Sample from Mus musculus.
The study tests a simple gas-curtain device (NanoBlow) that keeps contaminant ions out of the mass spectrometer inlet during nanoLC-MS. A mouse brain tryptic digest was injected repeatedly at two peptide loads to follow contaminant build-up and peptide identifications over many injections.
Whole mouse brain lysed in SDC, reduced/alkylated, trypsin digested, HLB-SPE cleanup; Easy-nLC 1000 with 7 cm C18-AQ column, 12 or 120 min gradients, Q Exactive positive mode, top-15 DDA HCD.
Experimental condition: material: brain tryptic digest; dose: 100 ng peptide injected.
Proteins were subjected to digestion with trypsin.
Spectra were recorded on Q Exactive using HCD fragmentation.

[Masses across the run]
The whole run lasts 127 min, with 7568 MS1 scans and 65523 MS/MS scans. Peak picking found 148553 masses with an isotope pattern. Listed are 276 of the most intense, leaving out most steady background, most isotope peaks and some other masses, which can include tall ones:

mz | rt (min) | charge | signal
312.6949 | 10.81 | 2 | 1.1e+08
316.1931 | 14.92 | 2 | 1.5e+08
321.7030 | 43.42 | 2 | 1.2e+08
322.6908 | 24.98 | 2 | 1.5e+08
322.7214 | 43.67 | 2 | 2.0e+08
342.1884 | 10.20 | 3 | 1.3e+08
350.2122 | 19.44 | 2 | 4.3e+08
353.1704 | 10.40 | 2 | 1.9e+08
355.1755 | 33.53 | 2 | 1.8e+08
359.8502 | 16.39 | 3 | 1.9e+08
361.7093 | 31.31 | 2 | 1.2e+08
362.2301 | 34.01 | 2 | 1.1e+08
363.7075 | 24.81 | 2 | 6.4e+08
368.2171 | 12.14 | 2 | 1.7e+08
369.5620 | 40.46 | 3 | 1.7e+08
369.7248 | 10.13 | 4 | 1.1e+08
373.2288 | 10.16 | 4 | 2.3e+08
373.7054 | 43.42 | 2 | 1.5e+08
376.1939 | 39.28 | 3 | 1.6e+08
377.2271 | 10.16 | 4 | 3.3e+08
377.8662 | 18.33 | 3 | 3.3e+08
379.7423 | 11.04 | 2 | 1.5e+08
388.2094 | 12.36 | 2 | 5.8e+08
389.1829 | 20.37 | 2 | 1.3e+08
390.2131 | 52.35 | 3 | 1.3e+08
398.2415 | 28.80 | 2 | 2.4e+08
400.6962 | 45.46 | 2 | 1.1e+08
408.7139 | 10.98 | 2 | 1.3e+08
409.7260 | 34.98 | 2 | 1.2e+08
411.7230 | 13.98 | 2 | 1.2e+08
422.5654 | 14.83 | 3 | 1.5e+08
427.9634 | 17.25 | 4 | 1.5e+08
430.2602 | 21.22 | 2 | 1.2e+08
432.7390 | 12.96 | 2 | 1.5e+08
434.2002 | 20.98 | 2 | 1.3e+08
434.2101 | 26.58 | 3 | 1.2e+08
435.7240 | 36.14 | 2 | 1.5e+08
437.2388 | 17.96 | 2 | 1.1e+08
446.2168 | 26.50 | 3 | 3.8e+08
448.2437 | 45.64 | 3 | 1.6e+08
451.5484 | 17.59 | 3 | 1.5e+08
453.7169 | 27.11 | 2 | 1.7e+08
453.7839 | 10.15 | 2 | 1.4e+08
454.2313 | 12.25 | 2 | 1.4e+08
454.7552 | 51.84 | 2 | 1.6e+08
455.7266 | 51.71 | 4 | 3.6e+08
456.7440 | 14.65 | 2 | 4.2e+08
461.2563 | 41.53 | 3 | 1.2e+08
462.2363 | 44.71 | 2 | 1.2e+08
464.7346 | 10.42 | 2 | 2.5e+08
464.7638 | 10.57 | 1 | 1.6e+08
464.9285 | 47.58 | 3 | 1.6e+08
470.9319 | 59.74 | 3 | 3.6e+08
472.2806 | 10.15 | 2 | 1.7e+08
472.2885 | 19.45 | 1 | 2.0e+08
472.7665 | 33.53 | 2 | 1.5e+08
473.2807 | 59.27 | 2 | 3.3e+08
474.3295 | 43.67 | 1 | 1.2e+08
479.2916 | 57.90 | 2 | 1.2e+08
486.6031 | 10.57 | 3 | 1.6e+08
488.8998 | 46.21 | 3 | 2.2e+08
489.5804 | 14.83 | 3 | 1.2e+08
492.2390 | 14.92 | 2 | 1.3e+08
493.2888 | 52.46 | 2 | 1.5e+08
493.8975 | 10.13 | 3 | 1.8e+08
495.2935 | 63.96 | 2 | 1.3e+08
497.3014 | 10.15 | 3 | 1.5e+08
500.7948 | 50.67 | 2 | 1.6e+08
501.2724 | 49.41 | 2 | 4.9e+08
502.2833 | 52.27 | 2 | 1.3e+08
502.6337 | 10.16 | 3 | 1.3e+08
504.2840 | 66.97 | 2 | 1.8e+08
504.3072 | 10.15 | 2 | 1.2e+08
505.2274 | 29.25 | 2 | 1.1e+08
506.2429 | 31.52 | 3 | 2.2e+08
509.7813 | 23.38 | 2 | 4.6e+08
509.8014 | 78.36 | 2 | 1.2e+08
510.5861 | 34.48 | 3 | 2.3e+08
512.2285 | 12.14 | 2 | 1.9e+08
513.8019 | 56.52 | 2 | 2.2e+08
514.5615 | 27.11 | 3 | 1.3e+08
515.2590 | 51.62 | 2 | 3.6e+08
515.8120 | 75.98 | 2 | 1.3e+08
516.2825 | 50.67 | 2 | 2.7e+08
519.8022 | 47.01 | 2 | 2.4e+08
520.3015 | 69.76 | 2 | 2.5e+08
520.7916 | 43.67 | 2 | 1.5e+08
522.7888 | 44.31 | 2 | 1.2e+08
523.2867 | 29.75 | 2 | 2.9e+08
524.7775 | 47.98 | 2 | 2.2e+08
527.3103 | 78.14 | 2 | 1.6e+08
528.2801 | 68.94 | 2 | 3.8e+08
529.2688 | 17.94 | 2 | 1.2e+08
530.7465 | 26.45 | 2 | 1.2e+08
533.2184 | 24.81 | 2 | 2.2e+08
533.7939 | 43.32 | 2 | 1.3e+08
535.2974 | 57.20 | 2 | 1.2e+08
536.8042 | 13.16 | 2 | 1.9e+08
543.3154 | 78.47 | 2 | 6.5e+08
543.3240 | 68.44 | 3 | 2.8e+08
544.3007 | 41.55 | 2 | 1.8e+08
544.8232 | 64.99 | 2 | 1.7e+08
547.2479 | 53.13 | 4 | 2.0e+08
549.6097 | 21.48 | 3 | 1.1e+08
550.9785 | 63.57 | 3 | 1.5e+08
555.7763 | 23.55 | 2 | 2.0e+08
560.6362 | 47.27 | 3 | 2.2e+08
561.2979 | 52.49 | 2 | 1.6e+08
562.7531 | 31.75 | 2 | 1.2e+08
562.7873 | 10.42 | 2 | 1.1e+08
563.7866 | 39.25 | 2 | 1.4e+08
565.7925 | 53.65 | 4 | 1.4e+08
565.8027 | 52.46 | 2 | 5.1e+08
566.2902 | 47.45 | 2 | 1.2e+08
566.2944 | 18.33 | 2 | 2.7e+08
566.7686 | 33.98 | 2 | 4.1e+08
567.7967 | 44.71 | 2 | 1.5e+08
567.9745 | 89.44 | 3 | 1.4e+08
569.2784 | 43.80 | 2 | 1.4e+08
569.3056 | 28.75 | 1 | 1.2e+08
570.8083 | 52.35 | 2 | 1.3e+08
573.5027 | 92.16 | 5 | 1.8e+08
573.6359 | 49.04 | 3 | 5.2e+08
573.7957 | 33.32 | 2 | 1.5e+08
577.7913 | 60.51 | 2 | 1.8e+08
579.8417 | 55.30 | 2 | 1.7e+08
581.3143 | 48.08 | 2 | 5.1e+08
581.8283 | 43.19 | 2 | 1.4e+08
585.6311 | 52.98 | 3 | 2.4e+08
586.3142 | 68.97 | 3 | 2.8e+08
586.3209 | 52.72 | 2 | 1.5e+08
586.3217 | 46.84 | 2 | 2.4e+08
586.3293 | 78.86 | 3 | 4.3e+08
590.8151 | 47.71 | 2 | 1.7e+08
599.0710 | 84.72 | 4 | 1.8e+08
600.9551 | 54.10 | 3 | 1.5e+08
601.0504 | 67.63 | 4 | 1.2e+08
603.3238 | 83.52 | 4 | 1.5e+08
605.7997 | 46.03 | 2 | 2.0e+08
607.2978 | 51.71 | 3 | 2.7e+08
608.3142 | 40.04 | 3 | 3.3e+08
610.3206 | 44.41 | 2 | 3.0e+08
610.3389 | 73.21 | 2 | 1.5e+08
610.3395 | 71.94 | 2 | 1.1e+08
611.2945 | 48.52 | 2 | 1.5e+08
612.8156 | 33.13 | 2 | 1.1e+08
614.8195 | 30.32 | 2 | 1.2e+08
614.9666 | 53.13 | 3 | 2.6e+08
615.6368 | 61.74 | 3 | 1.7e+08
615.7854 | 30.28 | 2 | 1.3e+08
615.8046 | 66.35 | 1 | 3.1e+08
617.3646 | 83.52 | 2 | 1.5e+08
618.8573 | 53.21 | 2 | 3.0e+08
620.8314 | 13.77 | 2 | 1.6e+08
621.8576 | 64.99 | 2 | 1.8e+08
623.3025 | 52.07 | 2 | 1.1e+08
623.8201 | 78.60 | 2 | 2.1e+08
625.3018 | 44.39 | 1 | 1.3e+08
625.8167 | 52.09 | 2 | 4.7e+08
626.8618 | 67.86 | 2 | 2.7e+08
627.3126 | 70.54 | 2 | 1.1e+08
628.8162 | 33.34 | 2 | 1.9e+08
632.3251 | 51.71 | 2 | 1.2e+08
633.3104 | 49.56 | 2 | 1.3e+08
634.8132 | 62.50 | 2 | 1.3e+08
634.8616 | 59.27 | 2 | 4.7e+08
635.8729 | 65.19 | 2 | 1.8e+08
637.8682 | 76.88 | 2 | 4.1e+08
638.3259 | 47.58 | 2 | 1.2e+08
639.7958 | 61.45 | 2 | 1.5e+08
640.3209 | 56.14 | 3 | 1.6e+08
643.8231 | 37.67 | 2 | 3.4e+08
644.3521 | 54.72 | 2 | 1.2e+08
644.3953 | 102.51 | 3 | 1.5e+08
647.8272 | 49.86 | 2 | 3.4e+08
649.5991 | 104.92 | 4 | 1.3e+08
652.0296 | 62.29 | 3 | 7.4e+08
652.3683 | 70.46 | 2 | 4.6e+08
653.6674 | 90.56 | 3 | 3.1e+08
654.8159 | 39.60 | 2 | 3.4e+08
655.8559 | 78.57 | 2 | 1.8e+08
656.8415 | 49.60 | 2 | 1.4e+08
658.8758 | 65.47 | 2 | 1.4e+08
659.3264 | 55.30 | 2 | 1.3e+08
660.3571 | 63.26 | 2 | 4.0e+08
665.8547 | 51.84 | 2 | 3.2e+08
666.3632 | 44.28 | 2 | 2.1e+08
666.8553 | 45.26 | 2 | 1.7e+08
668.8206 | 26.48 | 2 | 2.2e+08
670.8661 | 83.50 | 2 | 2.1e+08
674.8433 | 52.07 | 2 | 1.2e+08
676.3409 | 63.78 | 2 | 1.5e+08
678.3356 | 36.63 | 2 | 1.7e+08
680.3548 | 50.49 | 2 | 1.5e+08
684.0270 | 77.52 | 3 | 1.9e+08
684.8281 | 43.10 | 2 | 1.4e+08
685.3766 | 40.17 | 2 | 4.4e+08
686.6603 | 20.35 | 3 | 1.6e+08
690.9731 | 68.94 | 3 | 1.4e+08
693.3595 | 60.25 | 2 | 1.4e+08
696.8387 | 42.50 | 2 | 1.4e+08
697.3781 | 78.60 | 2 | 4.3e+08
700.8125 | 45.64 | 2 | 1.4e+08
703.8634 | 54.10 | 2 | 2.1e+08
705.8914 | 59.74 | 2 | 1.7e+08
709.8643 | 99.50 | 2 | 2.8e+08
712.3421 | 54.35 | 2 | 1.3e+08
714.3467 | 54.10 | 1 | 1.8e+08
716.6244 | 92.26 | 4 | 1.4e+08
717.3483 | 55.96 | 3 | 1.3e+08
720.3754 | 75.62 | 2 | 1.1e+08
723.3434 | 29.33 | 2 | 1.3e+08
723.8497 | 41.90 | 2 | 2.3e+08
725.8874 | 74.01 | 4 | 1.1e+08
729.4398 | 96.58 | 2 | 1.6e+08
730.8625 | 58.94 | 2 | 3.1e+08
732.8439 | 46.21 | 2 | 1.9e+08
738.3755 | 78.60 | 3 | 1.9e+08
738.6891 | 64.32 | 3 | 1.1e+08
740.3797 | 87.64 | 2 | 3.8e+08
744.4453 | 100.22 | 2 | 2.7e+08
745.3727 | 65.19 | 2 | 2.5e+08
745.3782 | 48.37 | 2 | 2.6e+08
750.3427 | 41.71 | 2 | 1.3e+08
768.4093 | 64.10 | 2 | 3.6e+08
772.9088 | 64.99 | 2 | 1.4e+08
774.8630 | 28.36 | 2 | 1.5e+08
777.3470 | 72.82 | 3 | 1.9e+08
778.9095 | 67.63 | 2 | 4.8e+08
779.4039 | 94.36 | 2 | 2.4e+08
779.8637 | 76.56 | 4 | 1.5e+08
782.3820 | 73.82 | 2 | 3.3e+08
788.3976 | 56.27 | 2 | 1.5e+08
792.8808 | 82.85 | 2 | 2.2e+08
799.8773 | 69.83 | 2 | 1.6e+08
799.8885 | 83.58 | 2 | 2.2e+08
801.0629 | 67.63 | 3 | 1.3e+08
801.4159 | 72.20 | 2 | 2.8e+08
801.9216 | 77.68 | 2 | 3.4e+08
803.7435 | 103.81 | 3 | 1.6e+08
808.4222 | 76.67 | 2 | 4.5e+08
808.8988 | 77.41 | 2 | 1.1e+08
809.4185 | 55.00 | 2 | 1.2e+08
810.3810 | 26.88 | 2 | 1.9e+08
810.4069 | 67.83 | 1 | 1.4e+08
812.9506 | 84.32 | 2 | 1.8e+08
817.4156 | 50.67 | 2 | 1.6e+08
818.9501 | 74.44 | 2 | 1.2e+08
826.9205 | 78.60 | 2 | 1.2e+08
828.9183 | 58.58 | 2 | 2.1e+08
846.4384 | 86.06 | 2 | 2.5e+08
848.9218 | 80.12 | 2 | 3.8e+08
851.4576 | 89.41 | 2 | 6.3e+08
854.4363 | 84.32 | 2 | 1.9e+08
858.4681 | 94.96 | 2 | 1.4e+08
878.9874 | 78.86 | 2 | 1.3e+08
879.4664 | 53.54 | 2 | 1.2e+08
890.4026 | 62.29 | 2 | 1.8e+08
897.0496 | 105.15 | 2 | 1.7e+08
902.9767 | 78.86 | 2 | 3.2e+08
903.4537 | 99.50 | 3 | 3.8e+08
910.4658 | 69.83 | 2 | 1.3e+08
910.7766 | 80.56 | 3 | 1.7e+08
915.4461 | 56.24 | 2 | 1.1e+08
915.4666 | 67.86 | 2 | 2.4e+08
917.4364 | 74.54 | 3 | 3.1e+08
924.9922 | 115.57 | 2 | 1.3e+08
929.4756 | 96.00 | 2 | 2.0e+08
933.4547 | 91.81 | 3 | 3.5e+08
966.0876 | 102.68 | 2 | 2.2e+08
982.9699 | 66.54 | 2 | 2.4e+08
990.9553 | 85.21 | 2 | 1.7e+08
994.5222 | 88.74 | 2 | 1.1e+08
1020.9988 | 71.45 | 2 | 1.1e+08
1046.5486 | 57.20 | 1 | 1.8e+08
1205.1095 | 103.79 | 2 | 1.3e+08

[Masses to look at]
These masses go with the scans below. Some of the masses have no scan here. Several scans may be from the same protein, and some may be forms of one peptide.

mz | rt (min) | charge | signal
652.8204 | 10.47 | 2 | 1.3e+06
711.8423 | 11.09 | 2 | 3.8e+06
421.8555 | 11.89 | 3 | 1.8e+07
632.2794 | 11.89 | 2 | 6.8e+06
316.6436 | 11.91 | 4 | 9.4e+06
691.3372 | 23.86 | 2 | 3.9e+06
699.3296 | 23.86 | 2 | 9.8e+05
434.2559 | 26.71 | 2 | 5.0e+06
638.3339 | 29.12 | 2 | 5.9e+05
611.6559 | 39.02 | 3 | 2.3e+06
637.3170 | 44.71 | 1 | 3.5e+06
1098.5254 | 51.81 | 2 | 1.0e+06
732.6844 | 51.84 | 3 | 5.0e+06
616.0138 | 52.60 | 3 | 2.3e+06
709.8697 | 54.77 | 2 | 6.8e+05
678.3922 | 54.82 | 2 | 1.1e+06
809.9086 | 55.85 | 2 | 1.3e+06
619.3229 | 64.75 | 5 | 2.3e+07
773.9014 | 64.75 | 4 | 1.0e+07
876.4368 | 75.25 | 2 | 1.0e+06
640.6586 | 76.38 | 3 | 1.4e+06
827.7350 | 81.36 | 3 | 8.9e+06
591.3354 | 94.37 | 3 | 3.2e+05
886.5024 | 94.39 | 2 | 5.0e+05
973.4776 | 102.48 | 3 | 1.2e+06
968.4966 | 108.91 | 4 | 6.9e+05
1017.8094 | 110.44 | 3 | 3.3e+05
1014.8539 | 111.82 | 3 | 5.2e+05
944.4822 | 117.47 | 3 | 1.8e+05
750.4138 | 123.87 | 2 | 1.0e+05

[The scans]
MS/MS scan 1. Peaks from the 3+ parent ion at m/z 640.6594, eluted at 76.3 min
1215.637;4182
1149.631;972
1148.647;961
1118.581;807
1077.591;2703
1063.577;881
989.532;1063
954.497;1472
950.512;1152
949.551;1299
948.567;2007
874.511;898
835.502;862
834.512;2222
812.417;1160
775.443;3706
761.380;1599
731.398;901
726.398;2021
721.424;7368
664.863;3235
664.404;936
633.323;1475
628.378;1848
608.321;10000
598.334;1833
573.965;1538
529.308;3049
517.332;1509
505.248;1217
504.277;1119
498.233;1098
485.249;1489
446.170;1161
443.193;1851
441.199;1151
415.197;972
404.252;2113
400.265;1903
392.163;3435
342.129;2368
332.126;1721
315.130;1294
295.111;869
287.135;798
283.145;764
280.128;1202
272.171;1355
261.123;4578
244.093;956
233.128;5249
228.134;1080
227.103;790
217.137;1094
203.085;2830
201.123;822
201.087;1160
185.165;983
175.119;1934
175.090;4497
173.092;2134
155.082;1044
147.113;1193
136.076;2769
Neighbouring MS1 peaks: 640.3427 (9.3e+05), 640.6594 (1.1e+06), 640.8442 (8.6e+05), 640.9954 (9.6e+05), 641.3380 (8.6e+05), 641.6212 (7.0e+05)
Ranking:
  EAPYMLPEDVFVEKPR - near certain
Peaks accounted for:
136.076 immonium Y
173.092 a2
175.119 y1
201.087 b2
272.171 y2
280.128 b3-18
342.129 int(PED)
392.163 int(PYM)
400.265 y3
441.199 int(PEDV)
443.193 b4-18
504.277 int(FVEK)
505.248 int(PYML)
529.308 y4
573.965 y14^3
608.321 y10^2
628.378 y5
664.863 y11^2
775.443 y6
874.511 y7
989.532 y8
1118.581 y9
1215.637 y10

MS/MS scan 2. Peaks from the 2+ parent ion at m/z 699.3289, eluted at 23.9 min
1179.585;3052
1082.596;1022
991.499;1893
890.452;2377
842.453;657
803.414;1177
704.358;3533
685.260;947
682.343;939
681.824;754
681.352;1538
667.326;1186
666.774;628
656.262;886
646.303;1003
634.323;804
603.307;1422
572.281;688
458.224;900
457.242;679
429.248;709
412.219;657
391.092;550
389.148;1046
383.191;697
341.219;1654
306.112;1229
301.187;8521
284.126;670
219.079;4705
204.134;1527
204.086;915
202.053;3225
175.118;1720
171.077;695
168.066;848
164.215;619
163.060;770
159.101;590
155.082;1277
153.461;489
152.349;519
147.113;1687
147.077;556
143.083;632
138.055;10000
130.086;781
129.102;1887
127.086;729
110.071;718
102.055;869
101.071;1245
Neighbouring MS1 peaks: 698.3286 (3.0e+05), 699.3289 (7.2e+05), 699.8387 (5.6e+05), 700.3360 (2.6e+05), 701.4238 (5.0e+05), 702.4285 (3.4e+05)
Ranking:
  AM(ox)STTSVTSSQPGK - near certain
Peaks accounted for:
101.071 immonium Q
129.102 y1-18
130.086 y1-17
147.113 y1
155.082 b2-64
204.134 y2
219.079 b2
301.187 y3
306.112 b3
389.148 b4-18
412.219 y4-17
429.248 y4
603.307 y6
704.358 y7
803.414 y8
890.452 y9
991.499 y10
1179.585 y12

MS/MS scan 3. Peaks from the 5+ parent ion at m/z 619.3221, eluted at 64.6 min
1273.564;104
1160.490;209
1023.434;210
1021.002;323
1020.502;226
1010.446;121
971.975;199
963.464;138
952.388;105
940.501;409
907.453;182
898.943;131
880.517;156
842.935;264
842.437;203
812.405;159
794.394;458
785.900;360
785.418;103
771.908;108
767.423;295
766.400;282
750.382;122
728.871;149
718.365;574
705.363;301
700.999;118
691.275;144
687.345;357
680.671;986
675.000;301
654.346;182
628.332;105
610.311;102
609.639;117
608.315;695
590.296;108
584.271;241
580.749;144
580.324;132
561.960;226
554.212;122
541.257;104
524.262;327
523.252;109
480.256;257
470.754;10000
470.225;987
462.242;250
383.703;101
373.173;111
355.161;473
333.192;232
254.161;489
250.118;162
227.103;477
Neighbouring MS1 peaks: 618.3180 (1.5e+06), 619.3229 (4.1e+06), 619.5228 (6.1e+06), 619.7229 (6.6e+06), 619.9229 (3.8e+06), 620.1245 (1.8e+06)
Ranking:
  IPEQSVLLLHAC(cam)AHNPTGVDPRPEQWK - very likely
Peaks accounted for:
227.103 int(PE)
254.161 int(PR)
333.192 y2
355.161 int(PEQ)
373.173 int(TGVD)
462.242 y7-17^2
470.225 int(PTGVD)
470.754 y7^2
480.256 int(PRPE)
561.960 b15^3
590.296 y4
608.315 int(PRPEQ)
654.346 b6
687.345 y5
705.363 y12^2
718.365 b20^3
767.423 b7
785.418 b14^2
794.394 int(PRPEQW)
842.437 b15^2
842.935 b15^2 isotope
880.517 b8
940.501 y7

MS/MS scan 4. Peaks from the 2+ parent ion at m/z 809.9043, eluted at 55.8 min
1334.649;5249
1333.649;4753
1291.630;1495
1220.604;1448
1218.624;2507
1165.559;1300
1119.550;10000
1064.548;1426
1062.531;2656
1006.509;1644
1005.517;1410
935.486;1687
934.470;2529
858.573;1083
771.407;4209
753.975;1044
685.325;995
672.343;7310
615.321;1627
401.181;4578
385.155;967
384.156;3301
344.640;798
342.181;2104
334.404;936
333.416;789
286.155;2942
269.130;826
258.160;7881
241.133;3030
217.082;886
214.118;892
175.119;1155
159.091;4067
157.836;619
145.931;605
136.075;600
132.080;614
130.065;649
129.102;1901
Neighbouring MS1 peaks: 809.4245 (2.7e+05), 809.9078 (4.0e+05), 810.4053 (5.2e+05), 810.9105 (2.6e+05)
Ranking:
  WVDVGGAYVGPTQNR - near certain
Peaks accounted for:
136.075 immonium Y
159.091 immonium W
175.119 y1
214.118 int(VGG)
258.160 a2
286.155 b2
401.181 b3
615.321 y5
672.343 y6
685.325 b7
771.407 y7
934.470 y8
1005.517 y9
1062.531 y10
1119.550 y11
1218.624 y12
1333.649 y13
1334.649 y13 isotope

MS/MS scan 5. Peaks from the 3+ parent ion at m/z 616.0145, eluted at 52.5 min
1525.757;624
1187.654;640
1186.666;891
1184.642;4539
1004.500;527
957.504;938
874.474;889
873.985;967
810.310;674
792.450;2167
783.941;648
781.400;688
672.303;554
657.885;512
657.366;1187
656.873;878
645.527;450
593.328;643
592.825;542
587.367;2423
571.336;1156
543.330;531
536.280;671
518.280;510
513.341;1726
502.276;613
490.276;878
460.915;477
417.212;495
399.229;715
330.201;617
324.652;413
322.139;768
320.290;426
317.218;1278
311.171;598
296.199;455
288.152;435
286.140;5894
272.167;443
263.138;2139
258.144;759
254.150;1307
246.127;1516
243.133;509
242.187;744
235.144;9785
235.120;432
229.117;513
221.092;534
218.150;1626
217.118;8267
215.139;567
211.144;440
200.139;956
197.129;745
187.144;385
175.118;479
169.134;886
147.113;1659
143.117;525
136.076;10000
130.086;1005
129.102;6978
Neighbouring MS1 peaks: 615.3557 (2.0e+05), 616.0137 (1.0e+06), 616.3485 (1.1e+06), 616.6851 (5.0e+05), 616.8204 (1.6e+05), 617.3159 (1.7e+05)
Ranking:
  VYGTIKPAFNQNPVVAK - near certain
Peaks accounted for:
129.102 y1-18
130.086 y1-17
136.076 immonium Y
147.113 y1
169.134 int(PV-28)
187.144 int(TI-28)
197.129 int(PV)
200.139 y2-18
215.139 int(TI)
218.150 y2
221.092 int(YG)
235.144 a2
242.187 int(IK)
263.138 b2
296.199 int(PVV)
311.171 int(NPV)
317.218 y3
322.139 int(YGT)
513.341 y5
592.825 y11^2
593.328 y11^2 isotope
656.873 y12^2
783.941 y15-17^2
792.450 y15^2
873.985 y16^2
1184.642 y11

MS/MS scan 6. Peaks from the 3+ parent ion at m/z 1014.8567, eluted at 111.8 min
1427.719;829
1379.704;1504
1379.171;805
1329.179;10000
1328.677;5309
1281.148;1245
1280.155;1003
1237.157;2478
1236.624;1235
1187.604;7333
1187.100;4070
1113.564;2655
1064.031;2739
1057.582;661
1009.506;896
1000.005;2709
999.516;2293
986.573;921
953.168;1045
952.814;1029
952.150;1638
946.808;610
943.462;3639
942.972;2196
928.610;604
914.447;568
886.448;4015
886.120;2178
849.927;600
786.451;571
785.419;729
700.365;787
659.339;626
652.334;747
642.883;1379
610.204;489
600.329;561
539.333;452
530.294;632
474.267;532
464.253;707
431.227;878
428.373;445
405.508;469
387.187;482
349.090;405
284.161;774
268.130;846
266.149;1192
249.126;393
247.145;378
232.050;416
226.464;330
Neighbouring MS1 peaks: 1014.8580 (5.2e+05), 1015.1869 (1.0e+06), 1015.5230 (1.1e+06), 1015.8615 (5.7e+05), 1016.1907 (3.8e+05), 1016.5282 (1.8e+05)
Ranking:
  TSPTPSVFVELGEEELEAVTARPEAVER - near certain
Peaks accounted for:
266.149 int(PSV-18)
268.130 b3-18
284.161 int(PSV)
387.187 b4
431.227 int(PSVF)
464.253 y8^2
474.267 y4
530.294 int(PSVFV)
652.334 b7-18
659.339 int(PSVFVE)
700.365 y6
785.419 y14^2
849.927 y15^2
914.447 y16^2
942.972 y17^2
952.150 y26^3
999.516 y18^2
1064.031 y19^2
1113.564 y20^2
1187.100 y21^2
1187.604 y21^2 isotope
1236.624 y22^2
1280.155 y23^2
1328.677 y24^2
1329.179 y24^2 isotope
1427.719 y26^2

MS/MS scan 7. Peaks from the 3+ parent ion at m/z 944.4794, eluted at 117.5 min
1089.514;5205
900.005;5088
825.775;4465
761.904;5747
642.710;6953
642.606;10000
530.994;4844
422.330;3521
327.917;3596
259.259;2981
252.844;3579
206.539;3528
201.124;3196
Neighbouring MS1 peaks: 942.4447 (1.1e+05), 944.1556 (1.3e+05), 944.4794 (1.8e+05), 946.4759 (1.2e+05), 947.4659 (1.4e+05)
Ranking: none found

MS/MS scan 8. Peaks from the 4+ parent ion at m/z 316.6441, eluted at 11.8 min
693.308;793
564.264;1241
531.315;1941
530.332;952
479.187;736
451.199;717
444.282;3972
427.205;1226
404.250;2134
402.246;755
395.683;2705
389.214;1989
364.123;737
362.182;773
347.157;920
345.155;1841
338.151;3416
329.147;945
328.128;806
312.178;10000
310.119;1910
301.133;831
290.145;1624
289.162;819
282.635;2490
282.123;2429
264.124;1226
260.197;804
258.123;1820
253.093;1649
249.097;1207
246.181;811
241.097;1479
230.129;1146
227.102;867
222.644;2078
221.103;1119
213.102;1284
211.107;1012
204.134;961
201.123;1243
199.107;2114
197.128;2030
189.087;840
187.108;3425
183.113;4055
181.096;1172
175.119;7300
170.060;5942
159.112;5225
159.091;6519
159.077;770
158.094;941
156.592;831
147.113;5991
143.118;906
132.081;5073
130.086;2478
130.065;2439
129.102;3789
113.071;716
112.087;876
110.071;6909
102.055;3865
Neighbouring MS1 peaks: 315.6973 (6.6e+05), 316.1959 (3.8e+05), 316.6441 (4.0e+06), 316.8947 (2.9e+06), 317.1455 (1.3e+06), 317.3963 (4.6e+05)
Ranking:
  WASEPEHDHR - near certain
Peaks accounted for:
102.055 immonium E
110.071 immonium H
112.087 immonium R-17
156.592 y2^2
158.094 y1-17
159.091 immonium W
175.119 y1
230.129 a2
258.123 b2
264.124 y6^3
282.635 y4^2
312.178 y2
338.151 y5-18^2
345.155 b3
347.157 y5^2
395.683 y6^2
427.205 y3
451.199 y7-18^2
479.187 int(PEHD)
564.264 y4
693.308 y5

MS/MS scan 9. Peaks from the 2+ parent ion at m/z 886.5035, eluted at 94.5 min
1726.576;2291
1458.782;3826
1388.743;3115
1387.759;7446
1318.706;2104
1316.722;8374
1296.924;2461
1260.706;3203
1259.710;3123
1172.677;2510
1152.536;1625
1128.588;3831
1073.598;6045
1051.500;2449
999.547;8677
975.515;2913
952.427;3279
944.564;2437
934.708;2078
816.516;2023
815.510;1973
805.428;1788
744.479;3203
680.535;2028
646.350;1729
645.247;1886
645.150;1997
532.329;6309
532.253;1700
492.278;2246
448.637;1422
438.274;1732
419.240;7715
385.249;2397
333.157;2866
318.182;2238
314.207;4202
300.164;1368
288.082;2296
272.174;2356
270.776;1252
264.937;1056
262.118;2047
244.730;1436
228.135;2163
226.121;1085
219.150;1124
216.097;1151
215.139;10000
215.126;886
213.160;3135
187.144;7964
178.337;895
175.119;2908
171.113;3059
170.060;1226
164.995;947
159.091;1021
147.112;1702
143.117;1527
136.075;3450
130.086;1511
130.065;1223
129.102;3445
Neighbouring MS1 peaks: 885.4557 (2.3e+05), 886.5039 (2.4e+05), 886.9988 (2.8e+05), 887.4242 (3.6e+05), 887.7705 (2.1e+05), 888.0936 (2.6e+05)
Ranking:
  TIVAAGSVEEAVILPFR - near certain
Peaks accounted for:
143.117 int(VA-28)
171.113 int(VA)
175.119 y1
187.144 a2
213.160 int(IV)
215.139 b2
216.097 int(AGS)
314.207 b3
385.249 b4
419.240 y3
438.274 b5-18
532.329 y4
744.479 y6
815.510 y7
816.516 y7 isotope
944.564 y8
1073.598 y9
1172.677 y10
1259.710 y11
1260.706 y11 isotope
1316.722 y12
1387.759 y13
1458.782 y14

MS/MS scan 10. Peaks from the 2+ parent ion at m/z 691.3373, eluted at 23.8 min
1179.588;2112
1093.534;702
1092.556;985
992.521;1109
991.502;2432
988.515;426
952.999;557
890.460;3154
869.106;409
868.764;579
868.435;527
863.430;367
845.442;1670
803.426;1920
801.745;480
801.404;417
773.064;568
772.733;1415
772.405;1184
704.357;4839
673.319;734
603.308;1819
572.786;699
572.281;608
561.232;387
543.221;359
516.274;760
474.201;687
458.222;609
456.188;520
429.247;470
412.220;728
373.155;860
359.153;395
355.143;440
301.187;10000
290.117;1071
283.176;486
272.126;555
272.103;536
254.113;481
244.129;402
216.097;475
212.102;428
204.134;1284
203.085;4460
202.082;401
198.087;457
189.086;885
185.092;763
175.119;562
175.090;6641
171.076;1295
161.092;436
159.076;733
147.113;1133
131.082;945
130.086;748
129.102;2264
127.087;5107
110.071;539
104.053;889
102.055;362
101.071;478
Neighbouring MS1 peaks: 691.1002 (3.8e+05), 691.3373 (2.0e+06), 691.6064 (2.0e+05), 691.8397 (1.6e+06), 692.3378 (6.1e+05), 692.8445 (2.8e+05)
Compared with scan 2, the neutral mass is about 15.98 Da lighter. Recurring here: that scan's y3, y4, y6, y7, y8, y9, y10 and y12.
Ranking:
  AMSTTSVTSSQPGK - near certain
Peaks accounted for:
101.071 immonium Q
104.053 immonium M
129.102 y1-18
130.086 y1-17
147.113 y1
161.092 int(ST-28)
171.076 int(ST-18)
175.090 a2
189.086 int(ST)
198.087 int(SQ-18)
203.085 b2
204.134 y2
216.097 int(SQ)
272.103 b3-18
283.176 y3-18
290.117 b3
301.187 y3
373.155 b4-18
412.220 y4-17
429.247 y4
474.201 b5-18
516.274 y5
561.232 b6-18
603.308 y6
704.357 y7
803.426 y8
890.460 y9
991.502 y10
1092.556 y11
1179.588 y12

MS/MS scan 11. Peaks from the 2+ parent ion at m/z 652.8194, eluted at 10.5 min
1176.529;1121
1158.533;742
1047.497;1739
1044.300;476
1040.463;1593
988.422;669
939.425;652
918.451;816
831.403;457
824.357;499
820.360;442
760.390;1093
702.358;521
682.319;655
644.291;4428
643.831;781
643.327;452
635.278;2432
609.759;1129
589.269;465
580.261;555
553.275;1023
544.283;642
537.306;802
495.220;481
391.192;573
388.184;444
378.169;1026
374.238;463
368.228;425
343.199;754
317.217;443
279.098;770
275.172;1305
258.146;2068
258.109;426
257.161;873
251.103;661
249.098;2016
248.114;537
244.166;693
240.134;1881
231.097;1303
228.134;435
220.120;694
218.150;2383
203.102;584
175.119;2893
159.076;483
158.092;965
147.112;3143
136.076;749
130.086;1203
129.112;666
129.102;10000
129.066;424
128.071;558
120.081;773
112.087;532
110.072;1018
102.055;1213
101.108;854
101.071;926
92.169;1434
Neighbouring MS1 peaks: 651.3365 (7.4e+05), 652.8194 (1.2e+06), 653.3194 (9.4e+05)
Ranking:
  KEESAGEEQVAK - near certain
Peaks accounted for:
101.071 immonium Q
101.108 a1
102.055 immonium E
129.102 y1-18
130.086 y1-17
147.112 y1
218.150 y2
240.134 b2-18
258.109 int(AGE)
258.146 b2
317.217 y3
580.261 y11-17^2
760.390 y7
918.451 y9
988.422 b9
1047.497 y10
1158.533 b11
1176.529 y11

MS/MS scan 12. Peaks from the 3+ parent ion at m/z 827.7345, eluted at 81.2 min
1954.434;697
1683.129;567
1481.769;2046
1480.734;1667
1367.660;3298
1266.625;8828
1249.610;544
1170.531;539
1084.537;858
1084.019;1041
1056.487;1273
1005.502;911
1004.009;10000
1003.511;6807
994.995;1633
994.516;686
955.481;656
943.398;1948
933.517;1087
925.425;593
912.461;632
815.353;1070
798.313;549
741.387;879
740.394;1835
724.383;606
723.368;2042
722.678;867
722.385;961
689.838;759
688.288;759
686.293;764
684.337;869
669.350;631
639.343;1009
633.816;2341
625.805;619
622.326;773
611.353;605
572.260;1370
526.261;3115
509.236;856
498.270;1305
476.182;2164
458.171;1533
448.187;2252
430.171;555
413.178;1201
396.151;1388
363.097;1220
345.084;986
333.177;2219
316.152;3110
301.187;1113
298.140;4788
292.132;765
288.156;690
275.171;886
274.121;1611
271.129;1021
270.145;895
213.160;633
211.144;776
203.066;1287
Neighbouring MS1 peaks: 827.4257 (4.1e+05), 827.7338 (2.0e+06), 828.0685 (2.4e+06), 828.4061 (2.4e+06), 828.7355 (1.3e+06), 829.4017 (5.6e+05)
Ranking:
  N(deam)SLC(cam)PSGGNILTPLLQQDC(cam)HQK - near certain
Peaks accounted for:
203.066 b2
211.144 int(PL)
274.121 int(LC(cam))
275.171 y2
288.156 a3
298.140 b3-18
316.152 b3
413.178 int(PSGGN)
448.187 a4
458.171 b4-18
476.182 b4
526.261 int(PSGGNI)
572.260 y4
633.816 y10^2
684.337 y11^2
798.313 y6-17
815.353 y6
943.398 y7
994.516 y18-18^2
994.995 y18-17^2
1003.511 y18^2
1004.009 y18^2 isotope
1056.487 y8
1249.610 y10-17
1266.625 y10
1367.660 y11
1480.734 y12

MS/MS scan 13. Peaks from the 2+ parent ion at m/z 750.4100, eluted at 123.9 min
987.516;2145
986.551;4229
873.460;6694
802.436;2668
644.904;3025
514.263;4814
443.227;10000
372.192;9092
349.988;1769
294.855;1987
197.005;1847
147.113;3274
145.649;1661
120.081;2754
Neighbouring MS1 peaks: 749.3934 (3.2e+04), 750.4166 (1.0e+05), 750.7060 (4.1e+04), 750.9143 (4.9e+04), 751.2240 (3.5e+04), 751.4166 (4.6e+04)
Ranking:
  (pyro)-QFLAALADLQEAVK - very likely
Peaks accounted for:
120.081 immonium F
147.113 y1
372.192 b3
443.227 b4
514.263 b5
802.436 y7
873.460 y8
986.551 y9

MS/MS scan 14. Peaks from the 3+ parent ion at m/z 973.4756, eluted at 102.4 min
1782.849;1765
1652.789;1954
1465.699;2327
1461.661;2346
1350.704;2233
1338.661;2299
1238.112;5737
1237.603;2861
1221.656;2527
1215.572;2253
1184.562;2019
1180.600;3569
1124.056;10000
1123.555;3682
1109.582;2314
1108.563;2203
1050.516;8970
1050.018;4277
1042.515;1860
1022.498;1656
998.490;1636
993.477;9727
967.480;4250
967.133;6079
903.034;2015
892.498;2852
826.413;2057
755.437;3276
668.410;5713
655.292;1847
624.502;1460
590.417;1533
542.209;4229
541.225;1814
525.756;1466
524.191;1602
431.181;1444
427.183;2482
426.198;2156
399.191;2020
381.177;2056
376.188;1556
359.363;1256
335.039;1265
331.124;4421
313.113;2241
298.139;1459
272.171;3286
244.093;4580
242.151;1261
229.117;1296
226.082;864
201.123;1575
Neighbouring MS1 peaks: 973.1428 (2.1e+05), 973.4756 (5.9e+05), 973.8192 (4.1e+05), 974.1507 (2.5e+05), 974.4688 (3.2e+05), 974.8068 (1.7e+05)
Ranking:
  QDSIDLFLGNYSVDELESHSPLSVPR picked at isotope +1 - toss-up
  QDSIDLFLGN(deam)YSVDELESHSPLSVPR - long shot
Fragments explained for the first candidate:
201.123 int(SI)
226.082 b2-18
229.117 int(ID)
244.093 b2
272.171 y2
313.113 b3-18
331.124 b3
376.188 int(DLF)
426.198 b4-18
427.183 b4-17
541.225 b5-18
542.209 b5-17
655.292 b6-17
668.410 y6
755.437 y7
826.413 y15^2
892.498 y8
967.133 prec-18^3
993.477 y18^2
1050.018 y19^2
1050.516 y19^2 isotope
1108.563 y10
1123.555 y20^2
1124.056 y20^2 isotope
1221.656 y11
1237.603 y22^2
1238.112 y22^2 isotope
1350.704 y12

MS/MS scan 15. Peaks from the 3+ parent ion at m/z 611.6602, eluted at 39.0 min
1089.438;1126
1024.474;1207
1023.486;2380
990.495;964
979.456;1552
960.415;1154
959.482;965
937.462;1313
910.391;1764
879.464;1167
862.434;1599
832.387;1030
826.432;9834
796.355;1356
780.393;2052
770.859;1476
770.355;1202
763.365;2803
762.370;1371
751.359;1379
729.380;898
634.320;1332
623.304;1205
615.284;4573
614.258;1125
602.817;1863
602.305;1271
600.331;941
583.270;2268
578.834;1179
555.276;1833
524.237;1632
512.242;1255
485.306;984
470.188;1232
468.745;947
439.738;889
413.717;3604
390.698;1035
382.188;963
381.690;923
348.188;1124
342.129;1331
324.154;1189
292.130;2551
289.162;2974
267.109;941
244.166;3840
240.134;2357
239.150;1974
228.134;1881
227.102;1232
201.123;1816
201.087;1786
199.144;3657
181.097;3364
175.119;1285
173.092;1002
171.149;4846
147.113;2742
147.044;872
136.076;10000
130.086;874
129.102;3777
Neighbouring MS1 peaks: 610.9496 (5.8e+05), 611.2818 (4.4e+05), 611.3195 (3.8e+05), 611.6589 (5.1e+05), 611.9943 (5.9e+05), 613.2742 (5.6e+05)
Ranking:
  QKPPEAEVQPEDGALPK - very likely
Peaks accounted for:
129.102 y1-18
130.086 y1-17
147.113 y1
239.150 b2-18
240.134 b2-17
244.166 y2
324.154 int(PPE)
342.129 int(PED)
381.690 b7-18^2
382.188 b7-17^2
390.698 b7^2
413.717 y8^2
468.745 y9-18^2
470.188 int(QPED)
485.306 y5
524.237 int(PPEAE)
583.270 int(PEDGAL)
600.331 y6
623.304 int(PPEAEV)
634.320 b6-17
729.380 y7
762.370 b7-18
763.365 b7-17
780.393 b7
826.432 y8
862.434 b8-17
879.464 b8
937.462 y9-17
990.495 b9-17

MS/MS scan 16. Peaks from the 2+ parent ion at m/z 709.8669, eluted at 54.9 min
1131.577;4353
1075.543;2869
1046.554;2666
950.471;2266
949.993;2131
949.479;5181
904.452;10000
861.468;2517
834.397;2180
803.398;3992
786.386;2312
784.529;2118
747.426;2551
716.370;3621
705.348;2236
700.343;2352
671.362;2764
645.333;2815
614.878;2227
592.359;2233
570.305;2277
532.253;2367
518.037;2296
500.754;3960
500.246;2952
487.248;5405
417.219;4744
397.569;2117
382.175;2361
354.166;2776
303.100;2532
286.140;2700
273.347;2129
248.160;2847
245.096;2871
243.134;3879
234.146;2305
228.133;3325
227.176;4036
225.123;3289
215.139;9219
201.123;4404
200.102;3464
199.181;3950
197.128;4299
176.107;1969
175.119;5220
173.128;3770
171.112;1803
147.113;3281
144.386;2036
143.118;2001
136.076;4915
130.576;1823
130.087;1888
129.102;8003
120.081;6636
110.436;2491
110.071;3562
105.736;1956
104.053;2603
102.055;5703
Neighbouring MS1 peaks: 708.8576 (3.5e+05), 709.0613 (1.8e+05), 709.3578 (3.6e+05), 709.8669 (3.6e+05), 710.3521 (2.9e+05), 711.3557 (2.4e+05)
Ranking: not identified

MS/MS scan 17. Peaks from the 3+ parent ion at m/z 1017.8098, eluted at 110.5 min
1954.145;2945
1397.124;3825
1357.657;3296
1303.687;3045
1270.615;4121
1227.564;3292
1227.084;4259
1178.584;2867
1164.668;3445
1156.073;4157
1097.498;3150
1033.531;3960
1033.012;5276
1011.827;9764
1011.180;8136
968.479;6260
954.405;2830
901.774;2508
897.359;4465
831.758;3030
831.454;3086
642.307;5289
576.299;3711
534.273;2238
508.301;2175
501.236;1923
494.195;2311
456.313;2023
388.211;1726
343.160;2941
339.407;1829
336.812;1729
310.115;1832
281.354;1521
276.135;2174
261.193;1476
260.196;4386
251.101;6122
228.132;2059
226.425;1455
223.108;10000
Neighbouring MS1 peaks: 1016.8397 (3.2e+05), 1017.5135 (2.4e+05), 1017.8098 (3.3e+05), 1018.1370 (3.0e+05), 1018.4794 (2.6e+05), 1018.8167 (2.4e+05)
Ranking:
  SYSSSSGSLMPSLENLDLSQVAAISNDLK with a calcium ion in place of two protons (+37.947 Da) (unlocalised) - toss-up
Peaks accounted for:
223.108 a2
251.101 b2
260.196 y2
343.160 int(NLD)
494.195 b5-18
576.299 y5
831.454 y8
1033.012 y19^2
1227.084 y23^2
1270.615 y24^2
1357.657 y26^2

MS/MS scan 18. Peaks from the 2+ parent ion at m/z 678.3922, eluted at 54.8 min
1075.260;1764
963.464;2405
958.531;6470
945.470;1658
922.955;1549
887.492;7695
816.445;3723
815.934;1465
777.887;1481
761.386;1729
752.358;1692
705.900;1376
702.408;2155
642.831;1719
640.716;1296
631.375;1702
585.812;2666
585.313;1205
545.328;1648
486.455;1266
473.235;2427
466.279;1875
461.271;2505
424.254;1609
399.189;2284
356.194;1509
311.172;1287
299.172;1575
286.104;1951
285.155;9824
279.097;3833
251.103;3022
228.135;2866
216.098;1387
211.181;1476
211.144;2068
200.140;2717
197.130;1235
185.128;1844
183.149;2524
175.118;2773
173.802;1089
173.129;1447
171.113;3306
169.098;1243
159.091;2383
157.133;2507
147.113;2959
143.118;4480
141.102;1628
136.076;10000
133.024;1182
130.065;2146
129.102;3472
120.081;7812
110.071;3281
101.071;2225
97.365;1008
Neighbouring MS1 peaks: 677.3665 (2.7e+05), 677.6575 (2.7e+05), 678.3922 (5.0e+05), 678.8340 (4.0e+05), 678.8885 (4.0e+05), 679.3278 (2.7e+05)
Ranking:
  GLNLAANAAVTAAAK - near certain
Peaks accounted for:
129.102 y1-18
143.118 a2
147.113 y1
171.113 b2
200.140 y2-18
285.155 b3
299.172 int(NLA)
356.194 int(NAAV)
461.271 y5
631.375 y7
702.408 y8
887.492 y10
958.531 y11

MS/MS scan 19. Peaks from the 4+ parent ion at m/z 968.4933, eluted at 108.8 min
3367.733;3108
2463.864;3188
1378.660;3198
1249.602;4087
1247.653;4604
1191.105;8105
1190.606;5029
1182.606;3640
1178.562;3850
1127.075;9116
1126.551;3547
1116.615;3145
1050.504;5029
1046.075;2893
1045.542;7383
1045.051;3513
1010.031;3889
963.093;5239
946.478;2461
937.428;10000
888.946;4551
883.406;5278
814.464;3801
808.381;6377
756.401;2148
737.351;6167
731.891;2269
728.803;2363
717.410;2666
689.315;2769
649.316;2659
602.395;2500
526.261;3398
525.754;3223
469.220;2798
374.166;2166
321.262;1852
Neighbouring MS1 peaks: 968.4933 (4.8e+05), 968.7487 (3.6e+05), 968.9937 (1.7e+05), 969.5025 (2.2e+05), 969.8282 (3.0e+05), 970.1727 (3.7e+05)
Ranking:
  VHEEEIAELQAQIQYAQ(deam)ISVEMDVSSKPDLSAALK - likely
  VHEEEIAELQAQIQYAQISVEMDVSSKPDLSAALK picked at isotope +1 - long shot
Fragments explained for the first candidate:
469.220 b8^2
525.754 b9^2
602.395 y6
717.410 y7
737.351 b6
808.381 b7
814.464 y8
888.946 y17^2
937.428 b8
1010.031 y19^2
1045.542 y20^2
1050.504 b9
1116.615 y11
1127.075 y21^2
1178.562 b10
1182.606 y22-17^2
1191.105 y22^2
1247.653 y23^2
1249.602 b11

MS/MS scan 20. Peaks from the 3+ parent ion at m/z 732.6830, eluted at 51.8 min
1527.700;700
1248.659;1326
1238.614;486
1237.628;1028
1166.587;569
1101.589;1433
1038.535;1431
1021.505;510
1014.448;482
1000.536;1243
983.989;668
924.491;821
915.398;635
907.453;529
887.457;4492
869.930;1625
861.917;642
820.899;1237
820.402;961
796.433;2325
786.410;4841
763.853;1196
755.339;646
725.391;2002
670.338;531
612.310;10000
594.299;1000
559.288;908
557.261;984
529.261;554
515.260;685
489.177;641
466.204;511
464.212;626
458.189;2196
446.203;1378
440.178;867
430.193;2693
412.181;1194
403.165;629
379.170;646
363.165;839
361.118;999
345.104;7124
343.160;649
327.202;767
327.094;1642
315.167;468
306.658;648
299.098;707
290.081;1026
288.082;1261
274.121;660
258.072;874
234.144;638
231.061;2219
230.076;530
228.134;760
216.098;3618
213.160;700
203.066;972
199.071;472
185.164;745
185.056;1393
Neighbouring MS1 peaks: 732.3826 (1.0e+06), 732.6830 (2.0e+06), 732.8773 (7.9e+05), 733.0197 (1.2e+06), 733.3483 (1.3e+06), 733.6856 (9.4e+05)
Ranking:
  DDGGIVIC(cam)EAQNQALPSGHSK - near certain
Peaks accounted for:
185.164 int(IV-28)
203.066 a2
213.160 int(IV)
228.134 int(GGI)
230.076 int(DGG)
231.061 b2
234.144 y2
274.121 int(IC(cam))
288.082 b3
290.081 int(C(cam)E)
306.658 y6^2
327.094 b4-18
327.202 int(GGIV)
343.160 int(DGGI)
345.104 b4
361.118 int(C(cam)EA)
379.170 int(PSGH)
403.165 int(IC(cam)E)
430.193 a5
440.178 b5-18
458.189 b5
466.204 int(PSGHS)
489.177 int(C(cam)EAQ)
515.260 y5
529.261 a6
557.261 b6
594.299 y6-18
612.310 y6
670.338 b7
725.391 y7
755.339 y14-17^2
763.853 y14^2
796.433 y8
820.402 y15^2
820.899 y15^2 isotope
869.930 y16^2
907.453 y9-17
924.491 y9
1021.505 y10-17
1038.535 y10
1166.587 y11
1237.628 y12
Probably mixed in: SQFTITPGSEQIR, 2+, precursor 732.38. Ions: b2 216.098, b3 363.165, b4 464.212, y7 786.410, y8 887.457, y9 1000.536, y10 1101.589, y11 1248.659

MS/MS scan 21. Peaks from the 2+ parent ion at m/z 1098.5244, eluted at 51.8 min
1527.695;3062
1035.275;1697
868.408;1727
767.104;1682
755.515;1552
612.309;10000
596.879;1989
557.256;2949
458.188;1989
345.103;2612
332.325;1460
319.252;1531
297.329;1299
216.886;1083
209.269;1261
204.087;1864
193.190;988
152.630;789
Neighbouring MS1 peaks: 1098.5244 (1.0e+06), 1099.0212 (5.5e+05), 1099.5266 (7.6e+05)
The same neutral mass as scan 20, at another charge and at about the same time. Recurring here: that scan's b4, b5, b6 and y6.
Ranking:
  DDGGIVIC(cam)EAQNQALPSGHSK - toss-up
Peaks accounted for:
345.103 b4
458.188 b5
557.256 b6
612.309 y6

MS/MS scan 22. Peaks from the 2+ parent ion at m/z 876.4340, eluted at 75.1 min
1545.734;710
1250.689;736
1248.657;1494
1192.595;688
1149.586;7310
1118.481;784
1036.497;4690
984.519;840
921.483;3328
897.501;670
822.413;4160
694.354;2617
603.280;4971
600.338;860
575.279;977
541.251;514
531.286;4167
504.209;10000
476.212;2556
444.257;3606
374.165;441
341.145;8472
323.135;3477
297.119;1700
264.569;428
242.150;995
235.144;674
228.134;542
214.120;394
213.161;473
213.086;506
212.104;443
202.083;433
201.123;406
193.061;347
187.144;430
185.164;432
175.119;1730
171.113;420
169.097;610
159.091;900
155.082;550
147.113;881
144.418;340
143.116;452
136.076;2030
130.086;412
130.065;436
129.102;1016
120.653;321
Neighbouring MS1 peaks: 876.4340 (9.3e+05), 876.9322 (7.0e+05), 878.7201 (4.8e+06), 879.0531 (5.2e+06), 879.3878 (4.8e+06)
Ranking:
  (pyro)-QTQYVLDVQYSPTAR - near certain
Peaks accounted for:
136.076 immonium Y
175.119 y1
185.164 int(VL-28)
213.086 b2
213.161 int(VL)
228.134 int(VQ)
323.135 b3-18
341.145 b3
444.257 y4
476.212 a4
504.209 b4
531.286 y5
575.279 a5
603.280 b5
694.354 y6
822.413 y7
921.483 y8
1036.497 y9
1149.586 y10
1248.657 y11

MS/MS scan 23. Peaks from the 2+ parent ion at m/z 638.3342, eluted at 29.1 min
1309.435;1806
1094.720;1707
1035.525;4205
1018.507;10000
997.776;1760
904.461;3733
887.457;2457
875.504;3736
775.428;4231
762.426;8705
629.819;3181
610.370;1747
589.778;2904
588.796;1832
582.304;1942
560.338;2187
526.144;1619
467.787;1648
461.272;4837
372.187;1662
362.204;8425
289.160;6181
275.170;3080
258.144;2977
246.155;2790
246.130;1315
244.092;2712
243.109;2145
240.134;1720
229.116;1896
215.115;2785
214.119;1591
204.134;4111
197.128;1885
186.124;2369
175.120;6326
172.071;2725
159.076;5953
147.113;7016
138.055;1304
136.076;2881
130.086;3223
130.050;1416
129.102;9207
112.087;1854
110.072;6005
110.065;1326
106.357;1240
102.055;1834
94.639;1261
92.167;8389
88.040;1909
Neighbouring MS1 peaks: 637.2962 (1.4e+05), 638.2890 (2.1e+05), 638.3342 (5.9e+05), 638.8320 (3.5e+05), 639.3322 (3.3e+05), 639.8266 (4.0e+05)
Ranking:
  TGVNENTVVSAGK - near certain
Peaks accounted for:
102.055 immonium E
129.102 y1-18
130.086 y1-17
147.113 y1
159.076 b2
186.124 y2-18
204.134 y2
240.134 b3-18
258.144 b3
275.170 y3
362.204 y4
372.187 b4
461.272 y5
560.338 y6
629.819 prec-17^2
775.428 y8
904.461 y9
1018.507 y10
Probably mixed in: GGGAC(cam)LFNRPTK, 2+, precursor 639.33. Ions: b3 172.071, b4 243.109, y6 762.426, y7 875.504

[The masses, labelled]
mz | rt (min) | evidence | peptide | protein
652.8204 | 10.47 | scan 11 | KEESAGEEQVAK | Nefl
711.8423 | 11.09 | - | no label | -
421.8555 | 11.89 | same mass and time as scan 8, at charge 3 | WASEPEHDHR | Cyc1
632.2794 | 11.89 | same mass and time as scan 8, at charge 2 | WASEPEHDHR | Cyc1
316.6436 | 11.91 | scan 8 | WASEPEHDHR | Cyc1
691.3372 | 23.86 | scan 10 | AMSTTSVTSSQPGK | Dbnl
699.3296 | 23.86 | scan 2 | AM(ox)STTSVTSSQPGK | Dbnl
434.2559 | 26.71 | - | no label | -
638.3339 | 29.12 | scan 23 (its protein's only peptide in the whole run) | TGVNENTVVSAGK | Ehbp1 (rests on one peptide)
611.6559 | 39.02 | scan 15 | QKPPEAEVQPEDGALPK | Akap5
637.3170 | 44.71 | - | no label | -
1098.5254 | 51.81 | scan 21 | DDGGIVIC(cam)EAQNQALPSGHSK (uncertain) | Cadm4, if the peptide is right
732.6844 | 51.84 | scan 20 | DDGGIVIC(cam)EAQNQALPSGHSK | Cadm4
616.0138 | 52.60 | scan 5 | VYGTIKPAFNQNPVVAK | Shank2
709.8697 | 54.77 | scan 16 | no label | -
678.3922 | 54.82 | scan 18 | GLNLAANAAVTAAAK | Reep2
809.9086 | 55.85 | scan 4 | WVDVGGAYVGPTQNR | Maoa
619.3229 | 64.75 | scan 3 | IPEQSVLLLHAC(cam)AHNPTGVDPRPEQWK | Got2
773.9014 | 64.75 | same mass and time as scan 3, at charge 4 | IPEQSVLLLHAC(cam)AHNPTGVDPRPEQWK | Got2
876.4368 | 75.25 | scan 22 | (pyro)-QTQYVLDVQYSPTAR | Cadm4
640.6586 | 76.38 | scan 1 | EAPYMLPEDVFVEKPR | Efr3b
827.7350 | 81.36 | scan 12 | N(deam)SLC(cam)PSGGNILTPLLQQDC(cam)HQK | Cd81
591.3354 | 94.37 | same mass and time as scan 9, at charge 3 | TIVAAGSVEEAVILPFR | Shank2
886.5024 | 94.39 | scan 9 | TIVAAGSVEEAVILPFR | Shank2
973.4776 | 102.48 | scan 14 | QDSIDLFLGNYSVDELESHSPLSVPR picked at isotope +1 (uncertain) | Sacm1l, if the peptide is right
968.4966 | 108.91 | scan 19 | VHEEEIAELQAQIQYAQ(deam)ISVEMDVSSKPDLSAALK (uncertain) | Nefl, if the peptide is right
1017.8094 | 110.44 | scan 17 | SYSSSSGSLMPSLENLDLSQVAAISNDLK with a calcium ion in place of two protons (+37.947 Da); the site is not settled (only a guess) | Nefl, if the peptide is right
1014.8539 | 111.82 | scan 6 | TSPTPSVFVELGEEELEAVTARPEAVER | Bcl2l13
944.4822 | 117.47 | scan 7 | no label | -
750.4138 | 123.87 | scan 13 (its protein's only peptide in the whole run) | (pyro)-QFLAALADLQEAVK | Tanc1 (rests on one peptide)

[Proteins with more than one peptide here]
- Scans 5 and 9: 2 peptides of SH3 and multiple ankyrin repeat domains protein 2 (Shank2, Q80Z38). These scans cover residues 541-557 and 999-1015 of its 1476 residues.
- Scans 20 and 22: 2 peptides of Cell adhesion molecule 4 (Cadm4, Q8R464). These scans cover residues 192-227 of its 388 residues. Scan 21 may belong here too.